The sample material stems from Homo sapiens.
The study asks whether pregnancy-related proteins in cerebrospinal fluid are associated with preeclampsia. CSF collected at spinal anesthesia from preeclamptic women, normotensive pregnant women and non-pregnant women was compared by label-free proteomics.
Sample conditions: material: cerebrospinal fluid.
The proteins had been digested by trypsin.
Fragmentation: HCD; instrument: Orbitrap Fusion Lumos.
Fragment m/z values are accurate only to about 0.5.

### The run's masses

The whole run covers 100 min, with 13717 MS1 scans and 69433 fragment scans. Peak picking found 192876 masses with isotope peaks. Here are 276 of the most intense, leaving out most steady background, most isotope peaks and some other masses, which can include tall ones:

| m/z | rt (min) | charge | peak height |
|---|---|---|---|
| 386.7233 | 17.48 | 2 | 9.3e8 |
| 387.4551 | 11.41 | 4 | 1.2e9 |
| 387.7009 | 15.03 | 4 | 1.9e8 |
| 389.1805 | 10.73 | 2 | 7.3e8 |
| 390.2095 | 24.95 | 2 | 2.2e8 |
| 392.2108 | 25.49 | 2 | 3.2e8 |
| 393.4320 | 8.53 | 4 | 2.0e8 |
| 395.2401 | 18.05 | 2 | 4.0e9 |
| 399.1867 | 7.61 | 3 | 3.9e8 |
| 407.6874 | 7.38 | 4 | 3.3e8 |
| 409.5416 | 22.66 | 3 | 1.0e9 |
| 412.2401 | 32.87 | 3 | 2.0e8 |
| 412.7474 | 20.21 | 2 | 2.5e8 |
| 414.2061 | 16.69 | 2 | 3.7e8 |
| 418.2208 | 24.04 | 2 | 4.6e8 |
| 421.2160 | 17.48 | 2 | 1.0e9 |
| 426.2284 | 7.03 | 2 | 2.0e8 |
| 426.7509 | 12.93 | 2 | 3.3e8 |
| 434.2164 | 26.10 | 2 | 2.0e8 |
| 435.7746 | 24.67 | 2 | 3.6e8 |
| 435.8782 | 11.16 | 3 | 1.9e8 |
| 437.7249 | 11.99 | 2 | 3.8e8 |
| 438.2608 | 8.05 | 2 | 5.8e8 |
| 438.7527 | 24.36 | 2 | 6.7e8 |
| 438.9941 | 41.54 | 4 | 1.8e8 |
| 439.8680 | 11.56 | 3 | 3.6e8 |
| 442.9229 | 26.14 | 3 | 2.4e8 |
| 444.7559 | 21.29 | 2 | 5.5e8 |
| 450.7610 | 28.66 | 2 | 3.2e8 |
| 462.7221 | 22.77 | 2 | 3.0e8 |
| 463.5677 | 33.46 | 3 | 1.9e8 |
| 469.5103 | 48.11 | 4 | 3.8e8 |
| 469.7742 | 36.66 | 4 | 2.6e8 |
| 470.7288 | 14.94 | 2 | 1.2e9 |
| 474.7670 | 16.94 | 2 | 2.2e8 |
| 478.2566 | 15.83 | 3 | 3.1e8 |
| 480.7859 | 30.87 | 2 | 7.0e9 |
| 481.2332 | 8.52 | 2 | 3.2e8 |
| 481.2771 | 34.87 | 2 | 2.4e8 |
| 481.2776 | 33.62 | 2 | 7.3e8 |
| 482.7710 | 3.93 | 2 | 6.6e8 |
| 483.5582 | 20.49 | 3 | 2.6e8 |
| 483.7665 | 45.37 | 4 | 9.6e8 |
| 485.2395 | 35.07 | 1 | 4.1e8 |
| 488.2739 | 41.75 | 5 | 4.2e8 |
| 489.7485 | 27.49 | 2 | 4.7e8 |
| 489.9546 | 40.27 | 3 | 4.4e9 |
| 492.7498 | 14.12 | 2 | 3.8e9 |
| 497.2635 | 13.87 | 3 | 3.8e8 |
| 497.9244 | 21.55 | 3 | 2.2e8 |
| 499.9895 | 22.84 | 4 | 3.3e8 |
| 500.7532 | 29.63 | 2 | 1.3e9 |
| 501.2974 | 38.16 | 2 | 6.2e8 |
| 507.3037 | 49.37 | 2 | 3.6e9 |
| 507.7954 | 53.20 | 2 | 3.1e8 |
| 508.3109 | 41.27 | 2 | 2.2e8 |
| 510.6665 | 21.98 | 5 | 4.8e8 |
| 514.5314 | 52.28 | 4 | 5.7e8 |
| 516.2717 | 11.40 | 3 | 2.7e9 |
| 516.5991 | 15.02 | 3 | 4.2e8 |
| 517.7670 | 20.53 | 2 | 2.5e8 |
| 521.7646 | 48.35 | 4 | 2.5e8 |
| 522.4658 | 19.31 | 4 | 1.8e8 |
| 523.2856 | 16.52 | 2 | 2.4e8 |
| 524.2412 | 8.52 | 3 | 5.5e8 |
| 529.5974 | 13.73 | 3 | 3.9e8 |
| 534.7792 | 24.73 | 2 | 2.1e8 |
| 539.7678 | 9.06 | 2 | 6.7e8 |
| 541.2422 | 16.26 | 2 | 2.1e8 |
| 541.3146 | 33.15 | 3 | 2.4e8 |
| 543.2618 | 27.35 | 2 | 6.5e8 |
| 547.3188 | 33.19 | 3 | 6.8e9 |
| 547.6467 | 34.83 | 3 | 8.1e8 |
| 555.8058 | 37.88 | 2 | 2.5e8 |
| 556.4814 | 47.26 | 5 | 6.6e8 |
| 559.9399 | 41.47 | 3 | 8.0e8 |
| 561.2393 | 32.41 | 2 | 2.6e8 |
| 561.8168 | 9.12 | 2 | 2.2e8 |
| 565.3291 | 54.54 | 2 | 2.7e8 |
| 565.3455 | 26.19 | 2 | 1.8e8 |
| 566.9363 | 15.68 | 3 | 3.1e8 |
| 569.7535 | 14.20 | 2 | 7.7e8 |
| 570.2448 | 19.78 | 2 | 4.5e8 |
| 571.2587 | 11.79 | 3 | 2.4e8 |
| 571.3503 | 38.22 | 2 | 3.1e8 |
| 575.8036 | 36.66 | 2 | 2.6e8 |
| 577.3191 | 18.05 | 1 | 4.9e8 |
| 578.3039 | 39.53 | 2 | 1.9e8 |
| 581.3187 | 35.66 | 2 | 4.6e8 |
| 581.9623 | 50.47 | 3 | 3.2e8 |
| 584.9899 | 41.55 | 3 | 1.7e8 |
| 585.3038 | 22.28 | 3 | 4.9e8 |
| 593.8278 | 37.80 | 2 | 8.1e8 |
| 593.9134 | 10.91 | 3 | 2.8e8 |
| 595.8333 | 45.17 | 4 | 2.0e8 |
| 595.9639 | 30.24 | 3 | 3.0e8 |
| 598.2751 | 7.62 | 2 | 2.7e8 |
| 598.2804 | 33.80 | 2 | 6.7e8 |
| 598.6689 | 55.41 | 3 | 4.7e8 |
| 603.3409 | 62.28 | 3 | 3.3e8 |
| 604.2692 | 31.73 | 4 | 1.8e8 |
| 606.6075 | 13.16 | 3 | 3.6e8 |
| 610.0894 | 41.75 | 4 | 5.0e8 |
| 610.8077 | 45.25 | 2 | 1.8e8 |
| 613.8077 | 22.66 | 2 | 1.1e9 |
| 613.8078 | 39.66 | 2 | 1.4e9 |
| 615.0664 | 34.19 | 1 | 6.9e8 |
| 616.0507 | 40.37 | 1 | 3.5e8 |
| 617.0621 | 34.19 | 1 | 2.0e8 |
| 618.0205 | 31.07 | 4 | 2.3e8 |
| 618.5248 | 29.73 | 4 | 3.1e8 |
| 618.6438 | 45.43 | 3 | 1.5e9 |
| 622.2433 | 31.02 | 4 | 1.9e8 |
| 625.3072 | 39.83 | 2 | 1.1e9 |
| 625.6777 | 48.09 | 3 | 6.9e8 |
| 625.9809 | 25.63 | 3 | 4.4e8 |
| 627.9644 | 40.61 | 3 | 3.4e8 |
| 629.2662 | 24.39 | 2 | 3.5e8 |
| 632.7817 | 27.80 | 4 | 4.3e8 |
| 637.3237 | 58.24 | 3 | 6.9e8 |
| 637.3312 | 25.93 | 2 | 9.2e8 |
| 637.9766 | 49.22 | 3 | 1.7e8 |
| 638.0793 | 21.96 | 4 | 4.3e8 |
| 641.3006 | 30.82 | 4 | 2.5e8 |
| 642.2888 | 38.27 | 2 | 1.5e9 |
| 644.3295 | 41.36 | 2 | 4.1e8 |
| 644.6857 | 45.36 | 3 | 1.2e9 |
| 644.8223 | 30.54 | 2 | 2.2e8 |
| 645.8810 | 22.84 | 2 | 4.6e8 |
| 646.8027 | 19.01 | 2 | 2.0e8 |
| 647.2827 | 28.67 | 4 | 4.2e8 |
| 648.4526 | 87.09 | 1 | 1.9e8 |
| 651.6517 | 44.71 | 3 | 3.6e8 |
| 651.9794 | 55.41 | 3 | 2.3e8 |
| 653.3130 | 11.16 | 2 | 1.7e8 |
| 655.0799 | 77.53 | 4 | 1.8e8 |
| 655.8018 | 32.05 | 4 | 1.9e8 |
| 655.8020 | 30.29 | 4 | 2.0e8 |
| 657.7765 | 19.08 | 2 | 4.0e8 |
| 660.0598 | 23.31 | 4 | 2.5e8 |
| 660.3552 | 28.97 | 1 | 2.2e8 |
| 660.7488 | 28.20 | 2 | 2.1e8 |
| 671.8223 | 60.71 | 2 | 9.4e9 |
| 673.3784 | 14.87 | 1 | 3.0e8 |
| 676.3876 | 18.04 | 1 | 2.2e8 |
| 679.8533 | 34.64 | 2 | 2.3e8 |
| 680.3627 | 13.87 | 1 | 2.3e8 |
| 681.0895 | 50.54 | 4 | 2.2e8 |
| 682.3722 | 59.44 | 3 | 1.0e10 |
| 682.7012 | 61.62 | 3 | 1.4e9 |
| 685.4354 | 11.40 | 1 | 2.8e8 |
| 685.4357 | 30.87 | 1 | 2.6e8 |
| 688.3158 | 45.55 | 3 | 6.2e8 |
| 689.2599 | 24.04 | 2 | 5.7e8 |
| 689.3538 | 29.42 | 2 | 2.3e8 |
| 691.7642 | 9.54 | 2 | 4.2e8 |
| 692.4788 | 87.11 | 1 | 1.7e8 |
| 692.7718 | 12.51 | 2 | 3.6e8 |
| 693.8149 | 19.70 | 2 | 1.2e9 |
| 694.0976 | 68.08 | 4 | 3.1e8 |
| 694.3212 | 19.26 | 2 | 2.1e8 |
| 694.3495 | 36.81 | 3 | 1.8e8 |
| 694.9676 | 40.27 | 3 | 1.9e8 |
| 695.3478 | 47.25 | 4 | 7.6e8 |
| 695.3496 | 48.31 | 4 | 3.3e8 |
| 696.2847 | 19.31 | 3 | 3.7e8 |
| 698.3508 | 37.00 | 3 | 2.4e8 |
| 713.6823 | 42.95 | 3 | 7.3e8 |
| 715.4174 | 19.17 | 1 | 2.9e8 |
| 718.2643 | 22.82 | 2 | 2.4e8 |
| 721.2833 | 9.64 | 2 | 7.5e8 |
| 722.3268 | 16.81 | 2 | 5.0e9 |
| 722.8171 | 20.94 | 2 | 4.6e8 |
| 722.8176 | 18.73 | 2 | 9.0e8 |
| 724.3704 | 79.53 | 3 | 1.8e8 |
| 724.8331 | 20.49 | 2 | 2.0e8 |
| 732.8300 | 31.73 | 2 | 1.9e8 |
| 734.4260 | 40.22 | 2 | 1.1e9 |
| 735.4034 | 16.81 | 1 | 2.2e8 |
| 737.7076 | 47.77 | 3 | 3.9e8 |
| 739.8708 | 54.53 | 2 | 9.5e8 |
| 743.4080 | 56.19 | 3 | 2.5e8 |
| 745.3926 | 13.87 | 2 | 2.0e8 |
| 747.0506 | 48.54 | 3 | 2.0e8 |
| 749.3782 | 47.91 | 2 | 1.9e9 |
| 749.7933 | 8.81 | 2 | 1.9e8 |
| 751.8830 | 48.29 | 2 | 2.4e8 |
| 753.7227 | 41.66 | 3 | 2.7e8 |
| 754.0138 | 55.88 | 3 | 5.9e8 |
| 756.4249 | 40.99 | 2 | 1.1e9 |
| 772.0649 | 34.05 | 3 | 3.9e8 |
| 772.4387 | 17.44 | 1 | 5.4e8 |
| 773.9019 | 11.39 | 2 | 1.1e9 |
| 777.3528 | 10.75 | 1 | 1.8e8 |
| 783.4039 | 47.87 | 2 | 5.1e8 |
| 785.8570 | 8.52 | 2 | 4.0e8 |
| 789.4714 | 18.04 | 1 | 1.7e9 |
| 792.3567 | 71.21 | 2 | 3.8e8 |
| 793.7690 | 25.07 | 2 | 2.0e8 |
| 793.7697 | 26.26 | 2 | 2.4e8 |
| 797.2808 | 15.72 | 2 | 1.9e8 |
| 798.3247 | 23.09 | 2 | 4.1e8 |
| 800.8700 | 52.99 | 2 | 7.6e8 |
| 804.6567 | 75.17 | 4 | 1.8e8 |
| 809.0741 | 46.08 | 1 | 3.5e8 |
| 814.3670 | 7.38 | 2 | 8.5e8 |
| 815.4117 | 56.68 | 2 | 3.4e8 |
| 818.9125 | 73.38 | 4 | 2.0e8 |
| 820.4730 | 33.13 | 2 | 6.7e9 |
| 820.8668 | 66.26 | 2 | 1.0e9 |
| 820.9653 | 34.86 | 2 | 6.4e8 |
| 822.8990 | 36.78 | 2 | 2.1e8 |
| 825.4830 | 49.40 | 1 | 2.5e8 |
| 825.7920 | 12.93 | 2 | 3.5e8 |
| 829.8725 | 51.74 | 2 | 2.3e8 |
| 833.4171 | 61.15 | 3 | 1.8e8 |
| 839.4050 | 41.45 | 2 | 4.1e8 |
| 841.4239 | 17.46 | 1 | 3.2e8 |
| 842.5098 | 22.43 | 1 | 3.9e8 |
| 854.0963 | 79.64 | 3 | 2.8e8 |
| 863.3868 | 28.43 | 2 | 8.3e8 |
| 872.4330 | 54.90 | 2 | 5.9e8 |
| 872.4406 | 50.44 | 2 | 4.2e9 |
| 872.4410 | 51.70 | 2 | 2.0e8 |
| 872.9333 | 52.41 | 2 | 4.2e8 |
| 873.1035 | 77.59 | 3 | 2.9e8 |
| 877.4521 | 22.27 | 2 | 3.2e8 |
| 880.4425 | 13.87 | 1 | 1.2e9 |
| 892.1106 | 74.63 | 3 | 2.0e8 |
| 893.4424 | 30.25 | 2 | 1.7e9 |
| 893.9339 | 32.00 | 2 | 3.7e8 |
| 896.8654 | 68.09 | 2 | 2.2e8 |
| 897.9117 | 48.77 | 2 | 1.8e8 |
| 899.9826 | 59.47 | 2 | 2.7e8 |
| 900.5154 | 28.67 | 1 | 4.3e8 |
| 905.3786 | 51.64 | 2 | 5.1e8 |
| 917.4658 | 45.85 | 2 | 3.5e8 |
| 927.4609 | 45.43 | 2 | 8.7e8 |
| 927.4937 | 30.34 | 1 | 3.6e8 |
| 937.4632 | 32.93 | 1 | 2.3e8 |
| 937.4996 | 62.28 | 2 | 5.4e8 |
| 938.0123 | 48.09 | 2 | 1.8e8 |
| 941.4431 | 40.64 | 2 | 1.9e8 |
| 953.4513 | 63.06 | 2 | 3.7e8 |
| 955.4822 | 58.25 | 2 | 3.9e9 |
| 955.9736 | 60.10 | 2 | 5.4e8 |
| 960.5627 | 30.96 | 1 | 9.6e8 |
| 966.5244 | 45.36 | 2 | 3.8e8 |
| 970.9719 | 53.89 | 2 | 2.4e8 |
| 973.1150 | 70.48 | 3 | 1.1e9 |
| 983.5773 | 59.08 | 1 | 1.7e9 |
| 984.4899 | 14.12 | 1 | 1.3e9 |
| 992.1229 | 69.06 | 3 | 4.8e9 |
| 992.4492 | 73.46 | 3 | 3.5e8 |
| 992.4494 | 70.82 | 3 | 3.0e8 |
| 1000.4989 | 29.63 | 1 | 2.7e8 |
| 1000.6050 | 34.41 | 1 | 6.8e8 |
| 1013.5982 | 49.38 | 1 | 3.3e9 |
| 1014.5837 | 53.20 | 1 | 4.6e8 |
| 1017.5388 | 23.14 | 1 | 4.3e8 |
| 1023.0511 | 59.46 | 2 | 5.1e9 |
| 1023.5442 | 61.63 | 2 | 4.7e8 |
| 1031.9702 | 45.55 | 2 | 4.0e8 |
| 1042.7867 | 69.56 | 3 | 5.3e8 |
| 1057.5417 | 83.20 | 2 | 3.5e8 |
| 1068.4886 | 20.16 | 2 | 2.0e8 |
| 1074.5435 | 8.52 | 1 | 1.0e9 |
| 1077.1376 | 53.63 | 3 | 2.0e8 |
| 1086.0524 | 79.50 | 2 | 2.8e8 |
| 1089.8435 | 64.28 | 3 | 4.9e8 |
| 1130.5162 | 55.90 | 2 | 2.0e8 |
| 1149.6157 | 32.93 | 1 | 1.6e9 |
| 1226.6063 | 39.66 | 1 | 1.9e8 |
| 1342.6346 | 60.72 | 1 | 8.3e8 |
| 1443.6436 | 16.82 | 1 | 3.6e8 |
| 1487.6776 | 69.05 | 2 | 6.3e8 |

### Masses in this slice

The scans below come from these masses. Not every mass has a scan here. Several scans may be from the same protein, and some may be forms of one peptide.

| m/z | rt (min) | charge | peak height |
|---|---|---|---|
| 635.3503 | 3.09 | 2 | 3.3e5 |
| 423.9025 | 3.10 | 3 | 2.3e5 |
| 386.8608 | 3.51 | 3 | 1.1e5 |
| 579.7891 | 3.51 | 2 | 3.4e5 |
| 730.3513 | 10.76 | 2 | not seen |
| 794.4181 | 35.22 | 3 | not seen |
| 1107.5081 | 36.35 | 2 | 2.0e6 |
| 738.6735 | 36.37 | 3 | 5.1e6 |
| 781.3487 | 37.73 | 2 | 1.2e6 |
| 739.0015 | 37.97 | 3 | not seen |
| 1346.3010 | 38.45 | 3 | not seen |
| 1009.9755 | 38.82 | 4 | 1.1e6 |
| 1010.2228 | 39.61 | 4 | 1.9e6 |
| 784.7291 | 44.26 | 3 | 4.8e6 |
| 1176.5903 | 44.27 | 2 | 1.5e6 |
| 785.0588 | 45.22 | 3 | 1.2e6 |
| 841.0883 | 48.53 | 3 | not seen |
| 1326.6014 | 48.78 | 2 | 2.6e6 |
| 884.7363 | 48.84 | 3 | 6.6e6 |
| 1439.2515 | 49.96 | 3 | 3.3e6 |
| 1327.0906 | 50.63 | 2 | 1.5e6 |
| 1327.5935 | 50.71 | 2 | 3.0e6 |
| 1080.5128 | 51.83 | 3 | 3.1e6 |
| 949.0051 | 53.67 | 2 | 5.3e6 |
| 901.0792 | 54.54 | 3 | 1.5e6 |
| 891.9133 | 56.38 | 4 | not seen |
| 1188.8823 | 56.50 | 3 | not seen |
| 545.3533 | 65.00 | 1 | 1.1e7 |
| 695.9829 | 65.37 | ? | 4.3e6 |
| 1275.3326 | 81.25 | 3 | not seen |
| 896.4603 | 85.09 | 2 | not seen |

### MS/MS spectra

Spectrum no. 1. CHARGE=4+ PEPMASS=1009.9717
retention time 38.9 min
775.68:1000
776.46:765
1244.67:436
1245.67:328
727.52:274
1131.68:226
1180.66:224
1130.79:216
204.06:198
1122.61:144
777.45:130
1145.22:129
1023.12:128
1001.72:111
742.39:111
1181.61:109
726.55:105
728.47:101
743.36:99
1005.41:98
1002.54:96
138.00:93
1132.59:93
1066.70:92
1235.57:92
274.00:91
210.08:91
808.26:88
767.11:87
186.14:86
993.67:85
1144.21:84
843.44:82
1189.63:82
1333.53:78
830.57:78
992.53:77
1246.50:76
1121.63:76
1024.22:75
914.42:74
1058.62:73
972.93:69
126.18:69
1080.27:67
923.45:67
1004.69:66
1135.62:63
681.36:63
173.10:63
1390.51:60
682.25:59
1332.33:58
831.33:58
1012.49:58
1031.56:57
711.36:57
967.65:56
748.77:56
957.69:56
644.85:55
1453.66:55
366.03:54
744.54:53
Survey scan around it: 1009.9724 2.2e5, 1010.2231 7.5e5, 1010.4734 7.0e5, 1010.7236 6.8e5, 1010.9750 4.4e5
Best hit: SLPMDHPDSSQ(deam)HGPPFEGQSQVQPPPSQEATPLQQEK - low, 55% / SLPMDHPDSSQHGPPFEGQSQ(deam)VQPPPSQEATPLQQEK - very low, 10% / SLPMDHPDSSQHGPPFEGQ(deam)SQVQPPPSQEATPLQQEK - very low, 5% / something unlisted - very low, 30%
From: Extracellular matrix protein 1 (ECM1, Q16610), if the peptide is right
Peak annotations, assuming the first:
742.39: y6
843.44: y7
914.42: y8
775.68: y14 2+
681.36: b6
1333.53: b12
1390.51: b13
1130.79: b21 2+
1180.66: b22 2+
1244.67: b23 2+
1080.27: y20-H2O 2+
1235.57: b23-H2O 2+
173.10: a2

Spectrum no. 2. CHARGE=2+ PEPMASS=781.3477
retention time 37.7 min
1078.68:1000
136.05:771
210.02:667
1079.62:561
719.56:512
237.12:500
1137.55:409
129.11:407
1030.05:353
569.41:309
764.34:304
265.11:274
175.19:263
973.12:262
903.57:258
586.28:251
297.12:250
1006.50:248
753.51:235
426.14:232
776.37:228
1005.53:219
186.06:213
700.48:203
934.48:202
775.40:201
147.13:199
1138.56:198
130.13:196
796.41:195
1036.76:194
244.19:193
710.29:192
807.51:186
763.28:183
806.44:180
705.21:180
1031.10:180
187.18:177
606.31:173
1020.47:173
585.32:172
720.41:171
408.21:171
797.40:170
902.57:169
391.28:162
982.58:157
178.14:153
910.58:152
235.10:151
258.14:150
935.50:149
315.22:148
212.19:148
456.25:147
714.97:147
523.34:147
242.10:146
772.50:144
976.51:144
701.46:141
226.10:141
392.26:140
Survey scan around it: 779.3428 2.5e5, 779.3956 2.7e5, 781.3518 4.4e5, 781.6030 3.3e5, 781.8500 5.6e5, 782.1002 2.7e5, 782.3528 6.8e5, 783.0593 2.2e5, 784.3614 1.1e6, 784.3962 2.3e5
Best hit: YTC(cam)MAQ(deam)TVVDSASK - high, 95%
From: Contactin-2 (CNTN2, Q02246)
Peak annotations:
147.13: y1
606.31: y6
705.21: y7
806.44: y8
1006.50: y10
1137.55: y11
569.41: y11 2+
265.11: b2
129.11: y1-H2O
237.12: a2
772.50: precursor-H2O 2+
1138.56: y11 iso1

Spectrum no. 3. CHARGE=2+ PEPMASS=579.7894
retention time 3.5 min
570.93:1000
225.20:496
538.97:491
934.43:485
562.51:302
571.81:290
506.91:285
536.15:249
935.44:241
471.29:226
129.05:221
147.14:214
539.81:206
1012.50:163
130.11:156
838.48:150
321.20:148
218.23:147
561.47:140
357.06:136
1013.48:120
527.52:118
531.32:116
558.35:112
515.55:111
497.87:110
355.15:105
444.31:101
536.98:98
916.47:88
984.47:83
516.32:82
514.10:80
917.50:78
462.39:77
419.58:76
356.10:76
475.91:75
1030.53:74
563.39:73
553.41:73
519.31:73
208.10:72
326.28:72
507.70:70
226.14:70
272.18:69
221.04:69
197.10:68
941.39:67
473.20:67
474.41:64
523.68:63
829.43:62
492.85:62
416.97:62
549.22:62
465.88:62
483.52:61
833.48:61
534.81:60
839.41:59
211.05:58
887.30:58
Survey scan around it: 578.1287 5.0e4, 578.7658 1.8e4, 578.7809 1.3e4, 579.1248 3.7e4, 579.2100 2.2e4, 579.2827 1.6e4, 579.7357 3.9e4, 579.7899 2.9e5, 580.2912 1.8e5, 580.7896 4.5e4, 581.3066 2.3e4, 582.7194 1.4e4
Best hit: SHTNRLECAK - very high, 99%
From: Extracellular matrix protein 1 (ECM1, Q16610)
Peak annotations:
147.14: y1
218.23: y2
321.20: y3
833.48: y7
934.43: y8
225.20: b2
326.28: b3
838.48: b7
941.39: b8
471.29: b8 2+
1012.50: b9
506.91: b9 2+
129.05: y1-H2O
916.47: y8-H2O
527.52: y9-H2O 2+
208.10: b2-NH3
197.10: a2
984.47: a9
570.93: precursor-H2O 2+
839.41: b7 iso1
935.44: y8 iso1
1013.48: b9 iso1

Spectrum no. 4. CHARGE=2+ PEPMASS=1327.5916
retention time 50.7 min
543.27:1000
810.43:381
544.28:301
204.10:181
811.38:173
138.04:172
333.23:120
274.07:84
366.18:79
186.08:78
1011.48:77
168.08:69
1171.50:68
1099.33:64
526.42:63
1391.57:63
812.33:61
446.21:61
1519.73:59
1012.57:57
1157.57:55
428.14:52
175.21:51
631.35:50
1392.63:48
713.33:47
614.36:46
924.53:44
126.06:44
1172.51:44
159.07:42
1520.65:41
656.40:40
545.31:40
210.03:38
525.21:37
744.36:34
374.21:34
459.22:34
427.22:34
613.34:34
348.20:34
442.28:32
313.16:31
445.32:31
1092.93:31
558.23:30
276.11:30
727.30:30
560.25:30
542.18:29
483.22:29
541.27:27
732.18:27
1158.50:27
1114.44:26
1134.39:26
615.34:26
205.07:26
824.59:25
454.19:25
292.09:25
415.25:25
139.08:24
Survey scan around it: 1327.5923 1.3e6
Best hit: WSGQTAIC(cam)DN(deam)GAGYC(cam)SNPGIPIGTR picked at isotope +1 - high, 90%
From: Complement factor B (CFB, P00751)
Peak annotations:
175.21: y1
276.11: y2
333.23: y3
446.21: y4
543.27: y5
656.40: y6
713.33: y7
810.43: y8
924.53: y9
1011.48: y10
1171.50: y11
1391.57: y13
1519.73: y15
274.07: b2
459.22: b4
560.25: b5
631.35: b6
744.36: b7
1134.39: b10
428.14: y4-H2O
525.21: y5-H2O
313.16: b3-H2O
542.18: b5-H2O
613.34: b6-H2O
727.30: b7-NH3
544.28: y5 iso1
811.38: y8 iso1
1012.57: y10 iso1
1172.51: y11 iso1
1392.63: y13 iso1
1520.65: y15 iso1

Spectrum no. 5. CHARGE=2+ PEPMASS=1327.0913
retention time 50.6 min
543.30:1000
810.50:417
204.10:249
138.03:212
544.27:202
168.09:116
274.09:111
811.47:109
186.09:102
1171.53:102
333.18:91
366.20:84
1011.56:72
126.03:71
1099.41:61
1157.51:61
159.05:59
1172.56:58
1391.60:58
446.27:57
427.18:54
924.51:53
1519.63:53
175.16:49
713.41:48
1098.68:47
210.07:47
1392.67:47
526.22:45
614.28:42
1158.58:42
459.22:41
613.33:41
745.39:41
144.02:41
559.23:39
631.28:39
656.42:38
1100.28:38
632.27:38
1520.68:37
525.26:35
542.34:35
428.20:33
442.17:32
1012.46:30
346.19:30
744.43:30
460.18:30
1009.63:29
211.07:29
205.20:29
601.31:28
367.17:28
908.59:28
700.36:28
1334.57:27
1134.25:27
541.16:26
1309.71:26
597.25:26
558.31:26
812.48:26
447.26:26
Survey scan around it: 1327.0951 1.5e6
Best hit: WSGQTAIC(cam)DN(deam)GAGYC(cam)SNPGIPIGTR - low, 40% / something unlisted - low, 60%
From: Complement factor B (CFB, P00751), if the peptide is right
Peak annotations:
175.16: y1
333.18: y3
446.27: y4
543.30: y5
656.42: y6
713.41: y7
810.50: y8
924.51: y9
1011.56: y10
1171.53: y11
1334.57: y12
1391.60: y13
1519.63: y15
274.09: b2
459.22: b4
631.28: b6
744.43: b7
525.26: y5-H2O
526.22: y5-NH3
442.17: b4-NH3
542.34: b5-H2O
613.33: b6-H2O
614.28: b6-NH3
544.27: y5 iso1
811.47: y8 iso1
1012.46: y10 iso1
1172.56: y11 iso1
1392.67: y13 iso1
1520.68: y15 iso1

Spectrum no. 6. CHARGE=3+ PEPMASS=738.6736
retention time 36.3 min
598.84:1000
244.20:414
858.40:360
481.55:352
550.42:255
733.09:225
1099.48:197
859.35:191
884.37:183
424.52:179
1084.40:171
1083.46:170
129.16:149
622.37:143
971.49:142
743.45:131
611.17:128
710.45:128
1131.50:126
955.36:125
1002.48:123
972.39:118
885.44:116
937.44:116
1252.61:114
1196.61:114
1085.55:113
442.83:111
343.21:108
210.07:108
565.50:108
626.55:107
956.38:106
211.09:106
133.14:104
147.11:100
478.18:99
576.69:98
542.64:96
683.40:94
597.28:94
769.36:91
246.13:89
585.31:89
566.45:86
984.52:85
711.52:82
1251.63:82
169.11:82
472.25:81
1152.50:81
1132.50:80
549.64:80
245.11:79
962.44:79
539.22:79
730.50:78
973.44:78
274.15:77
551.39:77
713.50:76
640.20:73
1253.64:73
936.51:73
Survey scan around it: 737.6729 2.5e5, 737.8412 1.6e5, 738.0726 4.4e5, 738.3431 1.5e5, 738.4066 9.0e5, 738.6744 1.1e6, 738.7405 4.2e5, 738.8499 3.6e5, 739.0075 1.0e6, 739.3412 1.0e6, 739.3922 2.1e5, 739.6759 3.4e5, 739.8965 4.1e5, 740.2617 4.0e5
Best hit: KC(cam)SYTEDAQC(cam)IDGTIEVPK - very high, 99%
From: Beta-2-glycoprotein 1 (APOH, P02749)
Peak annotations:
147.11: y1
244.20: y2
343.21: y3
472.25: y4
585.31: y5
743.45: y7
858.40: y8
971.49: y9
1131.50: y10
539.22: b4
640.20: b5
769.36: b6
884.37: b7
442.83: b7 2+
955.36: b8
478.18: b8 2+
1083.46: b9
622.37: b10 2+
936.51: b16 2+
129.16: y1-H2O
937.44: b8-H2O
859.35: y8 iso1
885.44: b7 iso1
1132.50: y10 iso1

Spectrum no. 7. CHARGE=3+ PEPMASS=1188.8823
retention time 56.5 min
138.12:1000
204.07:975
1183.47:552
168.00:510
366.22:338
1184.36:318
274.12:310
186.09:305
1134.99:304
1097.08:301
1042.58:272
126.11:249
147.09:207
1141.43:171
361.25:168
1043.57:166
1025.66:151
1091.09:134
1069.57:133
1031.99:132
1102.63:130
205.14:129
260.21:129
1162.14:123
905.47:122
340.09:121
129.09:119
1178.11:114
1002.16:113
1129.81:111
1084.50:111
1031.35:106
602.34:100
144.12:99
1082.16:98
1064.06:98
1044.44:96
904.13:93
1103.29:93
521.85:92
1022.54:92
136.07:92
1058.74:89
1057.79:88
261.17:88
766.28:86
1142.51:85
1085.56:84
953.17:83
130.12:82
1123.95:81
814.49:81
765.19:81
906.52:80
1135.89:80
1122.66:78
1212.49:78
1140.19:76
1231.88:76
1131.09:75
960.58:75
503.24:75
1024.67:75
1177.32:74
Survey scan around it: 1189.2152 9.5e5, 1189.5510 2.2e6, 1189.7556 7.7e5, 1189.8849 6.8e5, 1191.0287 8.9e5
Best hit: YPNQVYYRPMDEYSNQNNFVHDCVNITIK - very high, 99%
From: Major prion protein (PRNP, P04156)
Peak annotations:
147.09: y1
260.21: y2
361.25: y3
905.47: y8
1042.58: y9
521.85: y9 2+
1069.57: y18 2+
1134.99: y28 3+
503.24: b4
602.34: b5
1084.50: b8
904.13: b14 2+
1082.16: b17 2+
1212.49: b19 2+
1031.35: b25 3+
1140.19: b28 3+
129.09: y1-H2O
136.07: immonium Y
906.52: y8 iso1
1043.57: y9 iso1
1085.56: b8 iso1

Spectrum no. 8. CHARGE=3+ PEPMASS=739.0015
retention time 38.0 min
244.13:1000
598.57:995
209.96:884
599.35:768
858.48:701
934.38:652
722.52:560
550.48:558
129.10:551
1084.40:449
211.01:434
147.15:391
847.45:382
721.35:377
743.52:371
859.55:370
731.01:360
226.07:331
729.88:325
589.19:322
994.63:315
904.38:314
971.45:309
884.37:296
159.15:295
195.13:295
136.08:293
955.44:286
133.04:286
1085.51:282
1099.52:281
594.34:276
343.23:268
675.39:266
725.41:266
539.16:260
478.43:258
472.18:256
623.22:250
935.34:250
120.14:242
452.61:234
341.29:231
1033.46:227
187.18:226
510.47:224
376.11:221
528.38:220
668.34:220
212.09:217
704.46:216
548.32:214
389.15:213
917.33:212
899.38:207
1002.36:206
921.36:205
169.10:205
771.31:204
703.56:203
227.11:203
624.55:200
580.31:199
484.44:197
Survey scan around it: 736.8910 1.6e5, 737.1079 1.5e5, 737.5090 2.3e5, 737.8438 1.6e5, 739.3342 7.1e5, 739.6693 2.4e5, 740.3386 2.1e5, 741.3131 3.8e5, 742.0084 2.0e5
Compared with scan 6, the neutral mass is about 0.98 Da heavier. Recurring here: scan 6's b8 2+, y1, y2, y3, y4, y7, y8 and y9.
Best hit: KC(cam)SYTEDAQ(deam)C(cam)IDGTIEVPK - very high, 98%
From: Beta-2-glycoprotein 1 (APOH, P02749)
Peak annotations:
147.15: y1
244.13: y2
343.23: y3
472.18: y4
743.52: y7
858.48: y8
971.45: y9
376.11: b3
539.16: b4
884.37: b7
955.44: b8
478.43: b8 2+
1084.40: b9
129.10: y1-H2O
226.07: y2-H2O
725.41: y7-H2O
623.22: b5-NH3 or b10 2+
136.08: immonium Y
859.55: y8 iso1
1085.51: b9 iso1

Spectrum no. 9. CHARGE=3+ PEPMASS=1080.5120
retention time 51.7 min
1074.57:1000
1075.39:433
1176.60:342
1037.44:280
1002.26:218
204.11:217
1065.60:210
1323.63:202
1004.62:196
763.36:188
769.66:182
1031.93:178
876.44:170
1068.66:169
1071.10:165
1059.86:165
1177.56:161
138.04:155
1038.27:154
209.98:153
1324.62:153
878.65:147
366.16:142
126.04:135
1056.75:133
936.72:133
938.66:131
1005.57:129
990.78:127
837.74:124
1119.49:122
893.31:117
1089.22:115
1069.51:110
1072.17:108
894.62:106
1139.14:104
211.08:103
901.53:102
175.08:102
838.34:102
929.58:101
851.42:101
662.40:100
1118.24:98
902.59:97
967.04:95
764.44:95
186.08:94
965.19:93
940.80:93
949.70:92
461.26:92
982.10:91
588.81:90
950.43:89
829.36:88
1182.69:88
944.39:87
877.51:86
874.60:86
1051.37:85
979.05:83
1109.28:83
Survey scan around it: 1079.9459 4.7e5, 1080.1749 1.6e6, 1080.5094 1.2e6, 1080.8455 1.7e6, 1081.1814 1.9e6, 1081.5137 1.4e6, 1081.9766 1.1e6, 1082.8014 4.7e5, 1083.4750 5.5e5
Best hit: no confident match

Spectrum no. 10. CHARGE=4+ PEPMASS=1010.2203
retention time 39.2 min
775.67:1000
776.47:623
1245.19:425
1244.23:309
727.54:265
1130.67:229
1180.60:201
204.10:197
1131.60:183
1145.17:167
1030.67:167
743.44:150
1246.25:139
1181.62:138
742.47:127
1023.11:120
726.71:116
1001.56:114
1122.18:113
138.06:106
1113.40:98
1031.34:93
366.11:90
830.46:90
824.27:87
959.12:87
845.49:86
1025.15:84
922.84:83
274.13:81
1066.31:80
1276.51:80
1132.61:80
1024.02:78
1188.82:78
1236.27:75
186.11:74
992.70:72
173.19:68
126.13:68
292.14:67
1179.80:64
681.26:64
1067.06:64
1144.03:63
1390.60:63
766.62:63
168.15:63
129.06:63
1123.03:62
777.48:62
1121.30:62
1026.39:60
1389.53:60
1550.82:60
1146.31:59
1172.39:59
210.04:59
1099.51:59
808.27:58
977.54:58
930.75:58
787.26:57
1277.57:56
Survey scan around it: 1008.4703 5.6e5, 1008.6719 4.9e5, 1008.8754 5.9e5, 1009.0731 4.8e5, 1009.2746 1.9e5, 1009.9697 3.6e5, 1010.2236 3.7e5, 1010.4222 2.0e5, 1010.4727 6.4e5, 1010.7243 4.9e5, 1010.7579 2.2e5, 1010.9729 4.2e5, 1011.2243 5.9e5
Best hit: SLPMDHPDSSQHGPPFEGQSQVQPPPSQ(deam)EATPLQQEK picked at isotope +1 - moderate, 65% / something unlisted - very low, 35%
From: Extracellular matrix protein 1 (ECM1, Q16610), if the peptide is right
Peak annotations:
742.47: y6
1172.39: y10
727.54: y13 2+
1550.82: y14
775.67: y14 2+
1276.51: y23 2+
681.26: b6
1389.53: b13
930.75: b17 2+
959.12: b18 2+
1023.11: b19 2+
1066.31: b20 2+
1130.67: b21 2+
787.26: b22 3+
1244.23: b23 2+
129.06: y1-H2O
1145.17: y21-H2O 2+
173.19: a2
1390.60: b13 iso1

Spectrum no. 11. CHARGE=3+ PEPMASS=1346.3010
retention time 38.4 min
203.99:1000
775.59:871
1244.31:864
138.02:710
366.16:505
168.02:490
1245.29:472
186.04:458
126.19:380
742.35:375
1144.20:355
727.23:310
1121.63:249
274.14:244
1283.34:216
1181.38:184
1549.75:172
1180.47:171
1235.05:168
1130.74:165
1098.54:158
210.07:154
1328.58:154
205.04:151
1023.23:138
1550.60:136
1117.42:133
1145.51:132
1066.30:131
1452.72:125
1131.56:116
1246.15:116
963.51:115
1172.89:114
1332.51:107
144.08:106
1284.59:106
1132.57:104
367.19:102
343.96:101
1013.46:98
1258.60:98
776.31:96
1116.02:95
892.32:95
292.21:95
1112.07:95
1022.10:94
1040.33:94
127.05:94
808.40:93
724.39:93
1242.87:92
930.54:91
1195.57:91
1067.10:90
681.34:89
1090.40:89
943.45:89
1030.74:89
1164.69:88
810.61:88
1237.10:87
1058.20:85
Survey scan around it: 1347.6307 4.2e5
Best hit: SLPMDHPDSSQHGPPFEGQSQVQPPPSQEATPLQQEK picked at isotope +1 - high, 85% / something unlisted - very low, 15%
From: Extracellular matrix protein 1 (ECM1, Q16610)
Peak annotations:
742.35: y6
1258.60: y11
1452.72: y13
727.23: y13 2+
1549.75: y14
775.59: y14 2+
681.34: b6
1195.57: b11
1332.51: b12
930.54: b17 2+
1023.23: b19 2+
1066.30: b20 2+
1130.74: b21 2+
1180.47: b22 2+
1244.31: b23 2+
724.39: y6-H2O
1121.63: b21-H2O 2+
1235.05: b23-H2O 2+
1550.60: y14 iso1

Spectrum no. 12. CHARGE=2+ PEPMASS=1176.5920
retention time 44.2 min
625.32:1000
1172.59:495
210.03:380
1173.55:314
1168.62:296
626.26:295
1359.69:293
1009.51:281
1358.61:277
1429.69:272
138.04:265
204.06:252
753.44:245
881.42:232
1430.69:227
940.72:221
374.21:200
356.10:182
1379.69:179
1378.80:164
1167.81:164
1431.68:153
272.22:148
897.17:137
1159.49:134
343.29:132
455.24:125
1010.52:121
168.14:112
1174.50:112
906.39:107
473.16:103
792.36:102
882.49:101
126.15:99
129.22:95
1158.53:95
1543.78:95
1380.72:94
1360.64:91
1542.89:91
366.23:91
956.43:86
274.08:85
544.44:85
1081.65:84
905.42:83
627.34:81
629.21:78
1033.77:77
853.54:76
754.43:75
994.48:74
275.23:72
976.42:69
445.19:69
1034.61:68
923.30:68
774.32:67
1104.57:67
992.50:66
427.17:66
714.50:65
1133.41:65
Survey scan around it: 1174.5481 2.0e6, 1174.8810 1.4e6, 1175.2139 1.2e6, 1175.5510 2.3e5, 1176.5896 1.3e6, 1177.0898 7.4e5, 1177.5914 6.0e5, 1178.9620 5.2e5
Best hit: ASQSVSSYLAWYQQKPGQAPR - very high, 99%
From: Immunoglobulin kappa variable 3D-11 (IGKV3D-11, A0A0A0MRZ8) (or a close relative)
Peak annotations:
272.22: y2
343.29: y3
625.32: y6
753.44: y7
881.42: y8
1009.51: y9
1172.59: y10
1358.61: y11
1429.69: y12
1542.89: y13
853.54: y14 2+
897.17: y15 2+
940.72: y16 2+
1033.77: y18 2+
374.21: b4
473.16: b5
923.30: b9
994.48: b10
992.50: y9-NH3
356.10: b4-H2O
455.24: b5-H2O
629.21: b7-H2O
792.36: b8-H2O
905.42: b9-H2O
906.39: b9-NH3
976.42: b10-H2O
445.19: a5
1167.81: precursor-H2O 2+
626.26: y6 iso1
754.43: y7 iso1
882.49: y8 iso1
1010.52: y9 iso1
1173.55: y10 iso1
1359.69: y11 iso1
1430.69: y12 iso1
1543.78: y13 iso1

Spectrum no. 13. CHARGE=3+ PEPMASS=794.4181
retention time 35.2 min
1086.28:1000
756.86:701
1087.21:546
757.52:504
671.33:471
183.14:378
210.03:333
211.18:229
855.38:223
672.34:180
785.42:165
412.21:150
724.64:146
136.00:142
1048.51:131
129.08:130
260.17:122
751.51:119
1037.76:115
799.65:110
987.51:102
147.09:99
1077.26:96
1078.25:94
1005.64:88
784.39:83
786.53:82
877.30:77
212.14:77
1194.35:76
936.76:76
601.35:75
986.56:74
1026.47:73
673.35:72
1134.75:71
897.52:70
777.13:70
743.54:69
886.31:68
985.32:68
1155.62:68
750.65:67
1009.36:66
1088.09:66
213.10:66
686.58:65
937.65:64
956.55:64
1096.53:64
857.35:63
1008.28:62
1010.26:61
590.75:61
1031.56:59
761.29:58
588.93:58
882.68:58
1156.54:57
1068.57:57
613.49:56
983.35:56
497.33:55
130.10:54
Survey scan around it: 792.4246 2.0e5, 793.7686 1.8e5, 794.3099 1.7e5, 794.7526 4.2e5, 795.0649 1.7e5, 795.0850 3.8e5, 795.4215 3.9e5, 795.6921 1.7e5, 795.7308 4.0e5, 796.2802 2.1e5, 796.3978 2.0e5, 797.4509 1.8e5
Best hit: LPPTTTCQQQKEELLPAQDIK - very high, 99%
From: Complement factor B (CFB, P00751)
Peak annotations:
147.09: y1
260.17: y2
671.33: y6
784.39: y7
897.52: y8
1026.47: y9
1155.62: y10
936.76: y16 2+
1037.76: y18 2+
1086.28: y19 2+
724.64: y19 3+
1134.75: y20 2+
756.86: y20 3+
799.65: b14 2+
129.08: y1-H2O
1077.26: y19-H2O 2+
183.14: a2
672.34: y6 iso1
1156.54: y10 iso1

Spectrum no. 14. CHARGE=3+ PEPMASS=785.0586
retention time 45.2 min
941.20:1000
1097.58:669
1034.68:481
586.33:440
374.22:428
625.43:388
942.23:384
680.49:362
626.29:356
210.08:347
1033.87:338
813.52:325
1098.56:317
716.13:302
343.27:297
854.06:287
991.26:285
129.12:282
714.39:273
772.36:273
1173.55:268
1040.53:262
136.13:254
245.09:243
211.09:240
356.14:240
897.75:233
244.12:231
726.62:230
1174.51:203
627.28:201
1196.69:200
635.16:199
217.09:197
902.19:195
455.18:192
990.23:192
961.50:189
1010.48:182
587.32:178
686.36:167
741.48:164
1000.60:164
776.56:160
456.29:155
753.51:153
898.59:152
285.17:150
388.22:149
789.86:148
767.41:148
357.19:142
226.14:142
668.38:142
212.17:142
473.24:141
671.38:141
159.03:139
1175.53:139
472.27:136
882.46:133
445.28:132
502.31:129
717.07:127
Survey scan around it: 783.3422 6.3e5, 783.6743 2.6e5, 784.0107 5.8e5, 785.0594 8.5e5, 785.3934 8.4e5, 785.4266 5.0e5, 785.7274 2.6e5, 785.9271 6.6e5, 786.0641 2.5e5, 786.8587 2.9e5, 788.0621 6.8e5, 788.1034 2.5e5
Relative to scan 12, this peptide measures about 0.98 Da heavier. Shared peaks include scan 12's b4, b5, y3, y6, y7, y16 2+ and y18 2+.
Best hit: ASQSVSSYLAWYQQ(deam)KPGQAPR - low, 60% / ASQSVSSYLAWYQQKPGQ(deam)APR - very low, 35% / ASQSVSSYLAWYQ(deam)QKPGQAPR - very low, 5%
From: Immunoglobulin kappa variable 3D-11 (IGKV3D-11, A0A0A0MRZ8) (or a close relative)
Peak annotations, assuming the first:
343.27: y3
625.43: y6
753.51: y7
882.46: y8
1010.48: y9
1173.55: y10
680.49: y11 2+
716.13: y12 2+
772.36: y13 2+
854.06: y14 2+
897.75: y15 2+
941.20: y16 2+
1033.87: y18 2+
374.22: b4
473.24: b5
356.14: b4-H2O
455.18: b5-H2O
445.28: a5
136.13: immonium Y
1174.51: y10 iso1

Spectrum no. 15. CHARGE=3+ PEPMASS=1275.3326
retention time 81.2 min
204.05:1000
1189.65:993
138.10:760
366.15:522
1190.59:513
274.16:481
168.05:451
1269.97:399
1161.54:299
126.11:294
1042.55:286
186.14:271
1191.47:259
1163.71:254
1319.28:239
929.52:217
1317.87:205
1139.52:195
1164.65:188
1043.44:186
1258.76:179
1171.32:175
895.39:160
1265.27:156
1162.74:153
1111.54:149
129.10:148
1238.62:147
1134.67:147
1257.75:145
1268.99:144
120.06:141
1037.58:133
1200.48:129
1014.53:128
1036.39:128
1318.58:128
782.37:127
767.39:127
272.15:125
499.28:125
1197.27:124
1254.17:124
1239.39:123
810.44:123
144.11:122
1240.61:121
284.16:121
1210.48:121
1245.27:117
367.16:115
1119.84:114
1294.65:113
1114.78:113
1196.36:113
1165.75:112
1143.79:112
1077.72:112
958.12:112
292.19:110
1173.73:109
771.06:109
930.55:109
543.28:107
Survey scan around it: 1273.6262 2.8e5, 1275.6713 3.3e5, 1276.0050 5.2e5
Best hit: RTVAAPSVFIFPPSDEQLKSGTASVVCLLNNFYPR - high, 90%
From: Immunoglobulin kappa constant (IGKC, P01834)
Peak annotations:
272.15: y2
810.44: y6
1036.39: y8
1139.52: y9
1238.62: y10
1318.58: y24 2+
499.28: b5
782.37: b8
929.52: b9
1189.65: b11
1114.78: b21 2+
1200.48: b23 2+
129.10: a1
1042.55: b10 or b19 2+
120.06: immonium F
930.55: b9 iso1
1190.59: b11 iso1

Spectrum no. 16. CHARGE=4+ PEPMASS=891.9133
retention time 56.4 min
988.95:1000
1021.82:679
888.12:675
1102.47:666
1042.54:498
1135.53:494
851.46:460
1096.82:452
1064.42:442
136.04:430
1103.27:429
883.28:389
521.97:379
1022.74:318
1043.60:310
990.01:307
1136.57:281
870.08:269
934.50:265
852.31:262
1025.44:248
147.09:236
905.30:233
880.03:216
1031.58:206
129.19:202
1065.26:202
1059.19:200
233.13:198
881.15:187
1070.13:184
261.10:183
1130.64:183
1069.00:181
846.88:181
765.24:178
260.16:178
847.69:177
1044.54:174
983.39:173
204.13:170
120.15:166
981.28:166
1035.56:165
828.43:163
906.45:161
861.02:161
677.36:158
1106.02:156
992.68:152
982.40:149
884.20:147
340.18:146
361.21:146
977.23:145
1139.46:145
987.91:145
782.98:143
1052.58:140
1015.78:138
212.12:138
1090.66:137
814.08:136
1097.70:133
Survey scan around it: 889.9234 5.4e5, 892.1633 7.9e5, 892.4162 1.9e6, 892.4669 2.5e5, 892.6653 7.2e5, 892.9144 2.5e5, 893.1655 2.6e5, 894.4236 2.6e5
The same neutral mass as scan 7, in a different charge state and at about the same time. The peaks in common include scan 7's y1, y2, y3, y8, y9 and y9 2+.
Best hit: YPNQVYYRPMDEYSNQNNFVHDCVNITIK - very high, 99%
From: Major prion protein (PRNP, P04156)
Peak annotations:
147.09: y1
260.16: y2
361.21: y3
905.30: y8
1042.54: y9
521.97: y9 2+
1021.82: y25 3+
1064.42: y26 3+
261.10: b2
765.24: b6
1139.46: b18 2+
233.13: a2
880.03: y15 2+ or y22 3+
1102.47: y27 3+ or b27 3+
120.15: immonium F
136.04: immonium Y
906.45: y8 iso1
1043.60: y9 iso1

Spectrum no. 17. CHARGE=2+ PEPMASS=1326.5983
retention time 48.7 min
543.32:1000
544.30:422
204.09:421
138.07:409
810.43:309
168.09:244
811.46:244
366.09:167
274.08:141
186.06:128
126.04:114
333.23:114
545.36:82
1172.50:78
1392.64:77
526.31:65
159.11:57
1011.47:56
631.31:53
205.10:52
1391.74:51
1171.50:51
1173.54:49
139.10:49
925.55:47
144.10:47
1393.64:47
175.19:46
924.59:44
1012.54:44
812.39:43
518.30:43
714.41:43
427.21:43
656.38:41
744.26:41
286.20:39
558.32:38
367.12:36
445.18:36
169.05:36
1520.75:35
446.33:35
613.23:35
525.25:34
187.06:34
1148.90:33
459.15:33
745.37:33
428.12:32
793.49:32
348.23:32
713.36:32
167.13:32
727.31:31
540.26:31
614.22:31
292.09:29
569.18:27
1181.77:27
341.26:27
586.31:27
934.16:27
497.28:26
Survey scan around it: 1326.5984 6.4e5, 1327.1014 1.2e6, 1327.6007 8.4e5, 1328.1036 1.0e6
Best hit: WSGQTAIC(cam)DNGAGYC(cam)SNPGIPIGTR - very high, 99%
From: Complement factor B (CFB, P00751)
Peak annotations:
175.19: y1
333.23: y3
543.32: y5
656.38: y6
713.36: y7
810.43: y8
924.59: y9
1171.50: y11
1391.74: y13
274.08: b2
459.15: b4
631.31: b6
744.26: b7
525.25: y5-H2O
526.31: y5-NH3
793.49: y8-NH3
613.23: b6-H2O
727.31: b7-NH3
1172.50: b11-H2O
544.30: y5 iso1

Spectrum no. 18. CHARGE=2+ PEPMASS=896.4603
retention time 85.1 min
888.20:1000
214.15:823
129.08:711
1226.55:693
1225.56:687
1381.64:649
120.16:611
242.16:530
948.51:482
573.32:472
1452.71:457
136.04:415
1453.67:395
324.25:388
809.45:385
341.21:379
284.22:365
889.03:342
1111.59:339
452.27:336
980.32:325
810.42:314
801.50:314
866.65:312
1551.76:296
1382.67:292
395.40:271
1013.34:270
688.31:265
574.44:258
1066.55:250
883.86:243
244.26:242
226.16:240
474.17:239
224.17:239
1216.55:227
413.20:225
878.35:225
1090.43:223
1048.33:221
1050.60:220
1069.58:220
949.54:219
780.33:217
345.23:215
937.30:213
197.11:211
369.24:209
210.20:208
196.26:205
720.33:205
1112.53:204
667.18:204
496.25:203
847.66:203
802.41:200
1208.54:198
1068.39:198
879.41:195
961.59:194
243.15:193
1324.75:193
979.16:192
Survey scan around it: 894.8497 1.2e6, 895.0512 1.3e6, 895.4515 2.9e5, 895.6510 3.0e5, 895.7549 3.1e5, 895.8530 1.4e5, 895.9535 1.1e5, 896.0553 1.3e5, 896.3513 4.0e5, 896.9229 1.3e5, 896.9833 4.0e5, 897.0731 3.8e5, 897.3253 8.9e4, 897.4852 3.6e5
Best hit: no peptide assigned

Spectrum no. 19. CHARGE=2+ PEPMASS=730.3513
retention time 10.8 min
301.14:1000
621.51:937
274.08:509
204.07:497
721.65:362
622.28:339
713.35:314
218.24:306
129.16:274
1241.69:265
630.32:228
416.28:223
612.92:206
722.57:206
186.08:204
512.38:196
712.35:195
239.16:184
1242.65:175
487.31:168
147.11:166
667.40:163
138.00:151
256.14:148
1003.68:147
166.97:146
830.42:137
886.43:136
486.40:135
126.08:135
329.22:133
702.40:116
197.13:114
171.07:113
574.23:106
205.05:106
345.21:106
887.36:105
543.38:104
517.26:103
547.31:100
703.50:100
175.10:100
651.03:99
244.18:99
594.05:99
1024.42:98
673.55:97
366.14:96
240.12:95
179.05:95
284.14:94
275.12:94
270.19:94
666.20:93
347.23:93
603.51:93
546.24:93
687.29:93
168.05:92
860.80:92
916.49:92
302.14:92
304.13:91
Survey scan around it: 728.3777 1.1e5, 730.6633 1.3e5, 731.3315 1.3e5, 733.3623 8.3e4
Best hit: GTDYHKQPWQ(deam)AK - very high, 99%
From: Complement factor B (CFB, P00751)
Peak annotations:
147.11: y1
218.24: y2
347.23: y3
630.32: y5
886.43: y7
512.38: y8 2+
594.05: y9 2+
274.08: b3
574.23: b5
702.40: b6
830.42: b7
129.16: y1-H2O
329.22: y3-H2O
256.14: b3-H2O
546.24: a5
721.65: precursor-H2O 2+

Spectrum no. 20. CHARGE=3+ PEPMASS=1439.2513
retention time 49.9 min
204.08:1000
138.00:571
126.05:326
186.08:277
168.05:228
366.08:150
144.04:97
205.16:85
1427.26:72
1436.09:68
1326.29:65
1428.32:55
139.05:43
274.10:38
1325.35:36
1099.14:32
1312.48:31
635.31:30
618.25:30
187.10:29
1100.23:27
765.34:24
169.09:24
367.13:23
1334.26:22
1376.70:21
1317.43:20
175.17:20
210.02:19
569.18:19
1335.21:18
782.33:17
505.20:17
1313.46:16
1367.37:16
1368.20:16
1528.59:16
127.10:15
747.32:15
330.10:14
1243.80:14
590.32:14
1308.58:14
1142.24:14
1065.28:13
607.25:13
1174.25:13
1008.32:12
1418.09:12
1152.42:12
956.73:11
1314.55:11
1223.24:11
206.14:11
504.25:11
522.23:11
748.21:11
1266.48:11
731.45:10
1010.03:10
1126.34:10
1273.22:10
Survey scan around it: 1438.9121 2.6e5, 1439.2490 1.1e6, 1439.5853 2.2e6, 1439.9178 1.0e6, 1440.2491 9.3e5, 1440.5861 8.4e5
Best hit: GYQ(deam)GDLC(cam)SKPVC(cam)EPGC(cam)GAHGTC(cam)HEPN(deam)KC(cam)QC(cam)QEGWHGR - very low, 30% / GYQ(deam)GDLC(cam)SKPVC(cam)EPGC(cam)GAHGTC(cam)HEPNKC(cam)QC(cam)QEGWHGR picked at isotope +1 - very low, 15% / something unlisted - low, 55%
From: Wnt inhibitory factor 1 (WIF1, Q9Y5W5), if the peptide is right
Peak annotations, assuming the first:
1317.43: y10
1334.26: y22 2+
204.08: b4 2+
635.31: b6
1436.09: b26 2+
618.25: b6-NH3
1427.26: b26-H2O 2+

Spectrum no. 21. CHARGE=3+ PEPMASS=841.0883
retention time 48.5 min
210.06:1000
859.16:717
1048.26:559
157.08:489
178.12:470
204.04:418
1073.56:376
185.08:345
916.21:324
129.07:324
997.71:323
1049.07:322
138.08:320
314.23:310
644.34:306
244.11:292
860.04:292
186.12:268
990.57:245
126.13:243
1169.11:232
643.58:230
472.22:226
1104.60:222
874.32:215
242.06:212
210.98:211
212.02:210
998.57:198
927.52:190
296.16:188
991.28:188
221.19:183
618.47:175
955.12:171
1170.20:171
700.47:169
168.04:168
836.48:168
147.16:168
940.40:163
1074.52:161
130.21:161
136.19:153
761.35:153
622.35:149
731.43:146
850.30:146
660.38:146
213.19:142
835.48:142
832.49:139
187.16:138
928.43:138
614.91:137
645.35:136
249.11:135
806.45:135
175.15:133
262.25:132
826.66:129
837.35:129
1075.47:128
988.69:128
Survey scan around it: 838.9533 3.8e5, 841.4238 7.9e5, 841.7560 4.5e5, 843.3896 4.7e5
Best hit: AIQ(deam)LTYNPDESSKPNMIDAATLK - high, 85% / AIQLTYNPDESSKPN(deam)MIDAATLK - very low, 5% / AIQLTYN(deam)PDESSKPNMIDAATLK - very low, 5%
From: Fibrinogen gamma chain (FGG, P02679)
Peak annotations, assuming the first:
147.16: y1
618.47: y6
731.43: y7
1073.56: y10
859.16: y16 2+
916.21: y17 2+
997.71: y18 2+
1048.26: y19 2+
1104.60: y20 2+
1169.11: y21 2+
185.08: b2
314.23: b3
129.07: y1-H2O
296.16: b3-H2O
157.08: a2
136.19: immonium Y
1074.52: y10 iso1

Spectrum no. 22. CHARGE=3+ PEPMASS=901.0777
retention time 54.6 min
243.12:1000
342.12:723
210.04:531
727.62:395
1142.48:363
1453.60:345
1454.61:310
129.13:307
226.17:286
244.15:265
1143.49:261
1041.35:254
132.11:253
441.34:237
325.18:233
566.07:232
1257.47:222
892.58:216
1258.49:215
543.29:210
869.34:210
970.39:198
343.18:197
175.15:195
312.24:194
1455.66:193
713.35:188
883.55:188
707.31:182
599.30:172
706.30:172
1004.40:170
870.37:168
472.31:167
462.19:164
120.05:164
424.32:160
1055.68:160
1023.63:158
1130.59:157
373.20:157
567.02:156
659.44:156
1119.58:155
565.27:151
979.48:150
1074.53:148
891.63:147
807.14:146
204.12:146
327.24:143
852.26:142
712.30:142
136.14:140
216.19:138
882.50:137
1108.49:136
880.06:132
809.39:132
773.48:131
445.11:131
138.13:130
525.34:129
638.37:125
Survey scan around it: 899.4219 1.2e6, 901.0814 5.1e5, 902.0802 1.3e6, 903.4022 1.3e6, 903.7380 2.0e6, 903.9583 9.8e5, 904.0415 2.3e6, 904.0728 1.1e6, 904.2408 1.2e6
Best hit: NQVVLTMTNMDPVDTATYYC(cam)AHR picked at isotope +1 - moderate, 75% / NQVVLTMTN(deam)MDPVDTATYYC(cam)AHR - very low, 10% / something unlisted - very low, 15%
From: Immunoglobulin heavy variable 2-5 (IGHV2-5, P01817)
Peak annotations, assuming the first:
175.15: y1
312.24: y2
543.29: y4
706.30: y5
869.34: y6
970.39: y7
1041.35: y8
1142.48: y9
1257.47: y10
1453.60: y12
727.62: y12 2+
1023.63: y17 2+
1130.59: y19 2+
243.12: b2
342.12: b3
441.34: b4
325.18: b3-NH3
638.37: b6-NH3
713.35: b13-H2O 2+
136.14: immonium Y
1143.49: y9 iso1
1258.49: y10 iso1
1454.61: y12 iso1

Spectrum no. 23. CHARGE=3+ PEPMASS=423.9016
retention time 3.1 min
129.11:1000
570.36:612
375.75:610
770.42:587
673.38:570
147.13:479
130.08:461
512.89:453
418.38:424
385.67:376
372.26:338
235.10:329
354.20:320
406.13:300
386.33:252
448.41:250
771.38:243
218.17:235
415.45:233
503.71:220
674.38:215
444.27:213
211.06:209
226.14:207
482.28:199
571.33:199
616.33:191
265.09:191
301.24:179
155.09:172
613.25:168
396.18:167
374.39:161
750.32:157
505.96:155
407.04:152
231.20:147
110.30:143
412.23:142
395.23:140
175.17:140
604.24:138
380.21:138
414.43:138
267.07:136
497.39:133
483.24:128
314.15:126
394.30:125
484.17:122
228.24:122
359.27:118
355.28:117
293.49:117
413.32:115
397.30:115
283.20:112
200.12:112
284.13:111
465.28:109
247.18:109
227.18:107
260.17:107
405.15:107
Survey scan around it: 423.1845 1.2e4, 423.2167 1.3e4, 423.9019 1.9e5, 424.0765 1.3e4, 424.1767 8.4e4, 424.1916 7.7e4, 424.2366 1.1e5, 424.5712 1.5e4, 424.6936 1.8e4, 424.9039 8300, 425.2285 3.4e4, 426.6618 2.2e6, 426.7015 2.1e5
Best hit: KGDKAPGGGGANLK - very high, 99%
From: C-type natriuretic peptide (NPPC, P23582)
Peak annotations:
147.13: y1
260.17: y2
374.39: y3
616.33: y7
673.38: y8
770.42: y9
385.67: y9 2+
301.24: b3
505.96: b12 2+
129.11: y1-H2O
283.20: b3-H2O
482.28: b5-H2O
674.38: y8 iso1
771.38: y9 iso1

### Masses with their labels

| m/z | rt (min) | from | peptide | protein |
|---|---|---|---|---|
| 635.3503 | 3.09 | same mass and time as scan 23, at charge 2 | KGDKAPGGGGANLK | NPPC |
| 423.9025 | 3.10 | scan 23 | KGDKAPGGGGANLK | NPPC |
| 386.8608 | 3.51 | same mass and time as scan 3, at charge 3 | SHTNRLECAK | ECM1 |
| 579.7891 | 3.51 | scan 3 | SHTNRLECAK | ECM1 |
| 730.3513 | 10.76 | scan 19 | GTDYHKQPWQ(deam)AK | CFB |
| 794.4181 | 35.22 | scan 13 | LPPTTTCQQQKEELLPAQDIK | CFB |
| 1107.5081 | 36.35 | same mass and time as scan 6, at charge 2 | KC(cam)SYTEDAQC(cam)IDGTIEVPK | APOH |
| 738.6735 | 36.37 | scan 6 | KC(cam)SYTEDAQC(cam)IDGTIEVPK | APOH |
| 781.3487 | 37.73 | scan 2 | YTC(cam)MAQ(deam)TVVDSASK | CNTN2 |
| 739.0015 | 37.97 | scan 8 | KC(cam)SYTEDAQ(deam)C(cam)IDGTIEVPK | APOH |
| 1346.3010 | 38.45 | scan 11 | SLPMDHPDSSQHGPPFEGQSQVQPPPSQEATPLQQEK picked at isotope +1 | ECM1 |
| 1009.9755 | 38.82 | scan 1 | SLPMDHPDSSQ(deam)HGPPFEGQSQVQPPPSQEATPLQQEK (uncertain) | ECM1, if the peptide is right |
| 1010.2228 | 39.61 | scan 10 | SLPMDHPDSSQHGPPFEGQSQVQPPPSQ(deam)EATPLQQEK picked at isotope +1 (uncertain) | ECM1, if the peptide is right |
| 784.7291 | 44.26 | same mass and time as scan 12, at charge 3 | ASQSVSSYLAWYQQKPGQAPR | IGKV3D-11 (or a close relative) |
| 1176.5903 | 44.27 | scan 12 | ASQSVSSYLAWYQQKPGQAPR | IGKV3D-11 (or a close relative) |
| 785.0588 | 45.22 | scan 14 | ASQSVSSYLAWYQQ(deam)KPGQAPR (site uncertain) | IGKV3D-11 (or a close relative) |
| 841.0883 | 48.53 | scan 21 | AIQ(deam)LTYNPDESSKPNMIDAATLK (site uncertain) | FGG |
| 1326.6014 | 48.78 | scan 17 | WSGQTAIC(cam)DNGAGYC(cam)SNPGIPIGTR | CFB |
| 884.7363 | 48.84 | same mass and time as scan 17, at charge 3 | WSGQTAIC(cam)DNGAGYC(cam)SNPGIPIGTR | CFB |
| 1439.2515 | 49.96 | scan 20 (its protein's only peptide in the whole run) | GYQ(deam)GDLC(cam)SKPVC(cam)EPGC(cam)GAHGTC(cam)HEPN(deam)KC(cam)QC(cam)QEGWHGR (only a guess) | WIF1, if the peptide is right (rests on one peptide) |
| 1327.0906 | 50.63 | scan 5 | WSGQTAIC(cam)DN(deam)GAGYC(cam)SNPGIPIGTR (only a guess) | CFB, if the peptide is right |
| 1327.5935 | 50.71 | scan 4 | WSGQTAIC(cam)DN(deam)GAGYC(cam)SNPGIPIGTR picked at isotope +1 | CFB |
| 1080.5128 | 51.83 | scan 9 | unknown | - |
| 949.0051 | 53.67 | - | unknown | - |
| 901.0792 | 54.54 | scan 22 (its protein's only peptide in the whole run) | NQVVLTMTNMDPVDTATYYC(cam)AHR picked at isotope +1 (uncertain) | IGHV2-5 (rests on one peptide) |
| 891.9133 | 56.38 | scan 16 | YPNQVYYRPMDEYSNQNNFVHDCVNITIK | PRNP |
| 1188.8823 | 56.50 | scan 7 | YPNQVYYRPMDEYSNQNNFVHDCVNITIK | PRNP |
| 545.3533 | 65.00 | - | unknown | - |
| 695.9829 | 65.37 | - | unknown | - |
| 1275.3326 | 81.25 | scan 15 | RTVAAPSVFIFPPSDEQLKSGTASVVCLLNNFYPR | IGKC |
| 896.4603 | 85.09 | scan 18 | unknown | - |

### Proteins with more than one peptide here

- Scans 3 and 11: 2 peptides of Extracellular matrix protein 1 (ECM1, Q16610). These scans cover residues 54-90 and 225-234 of its 540 residues. Scans 1 and 10 may belong here too.
- Scans 4, 13, 17 and 19: 3 peptides of Complement factor B (CFB, P00751). These scans cover residues 151-175, 487-498 and 609-629 of its 764 residues. Scan 5 may belong here too.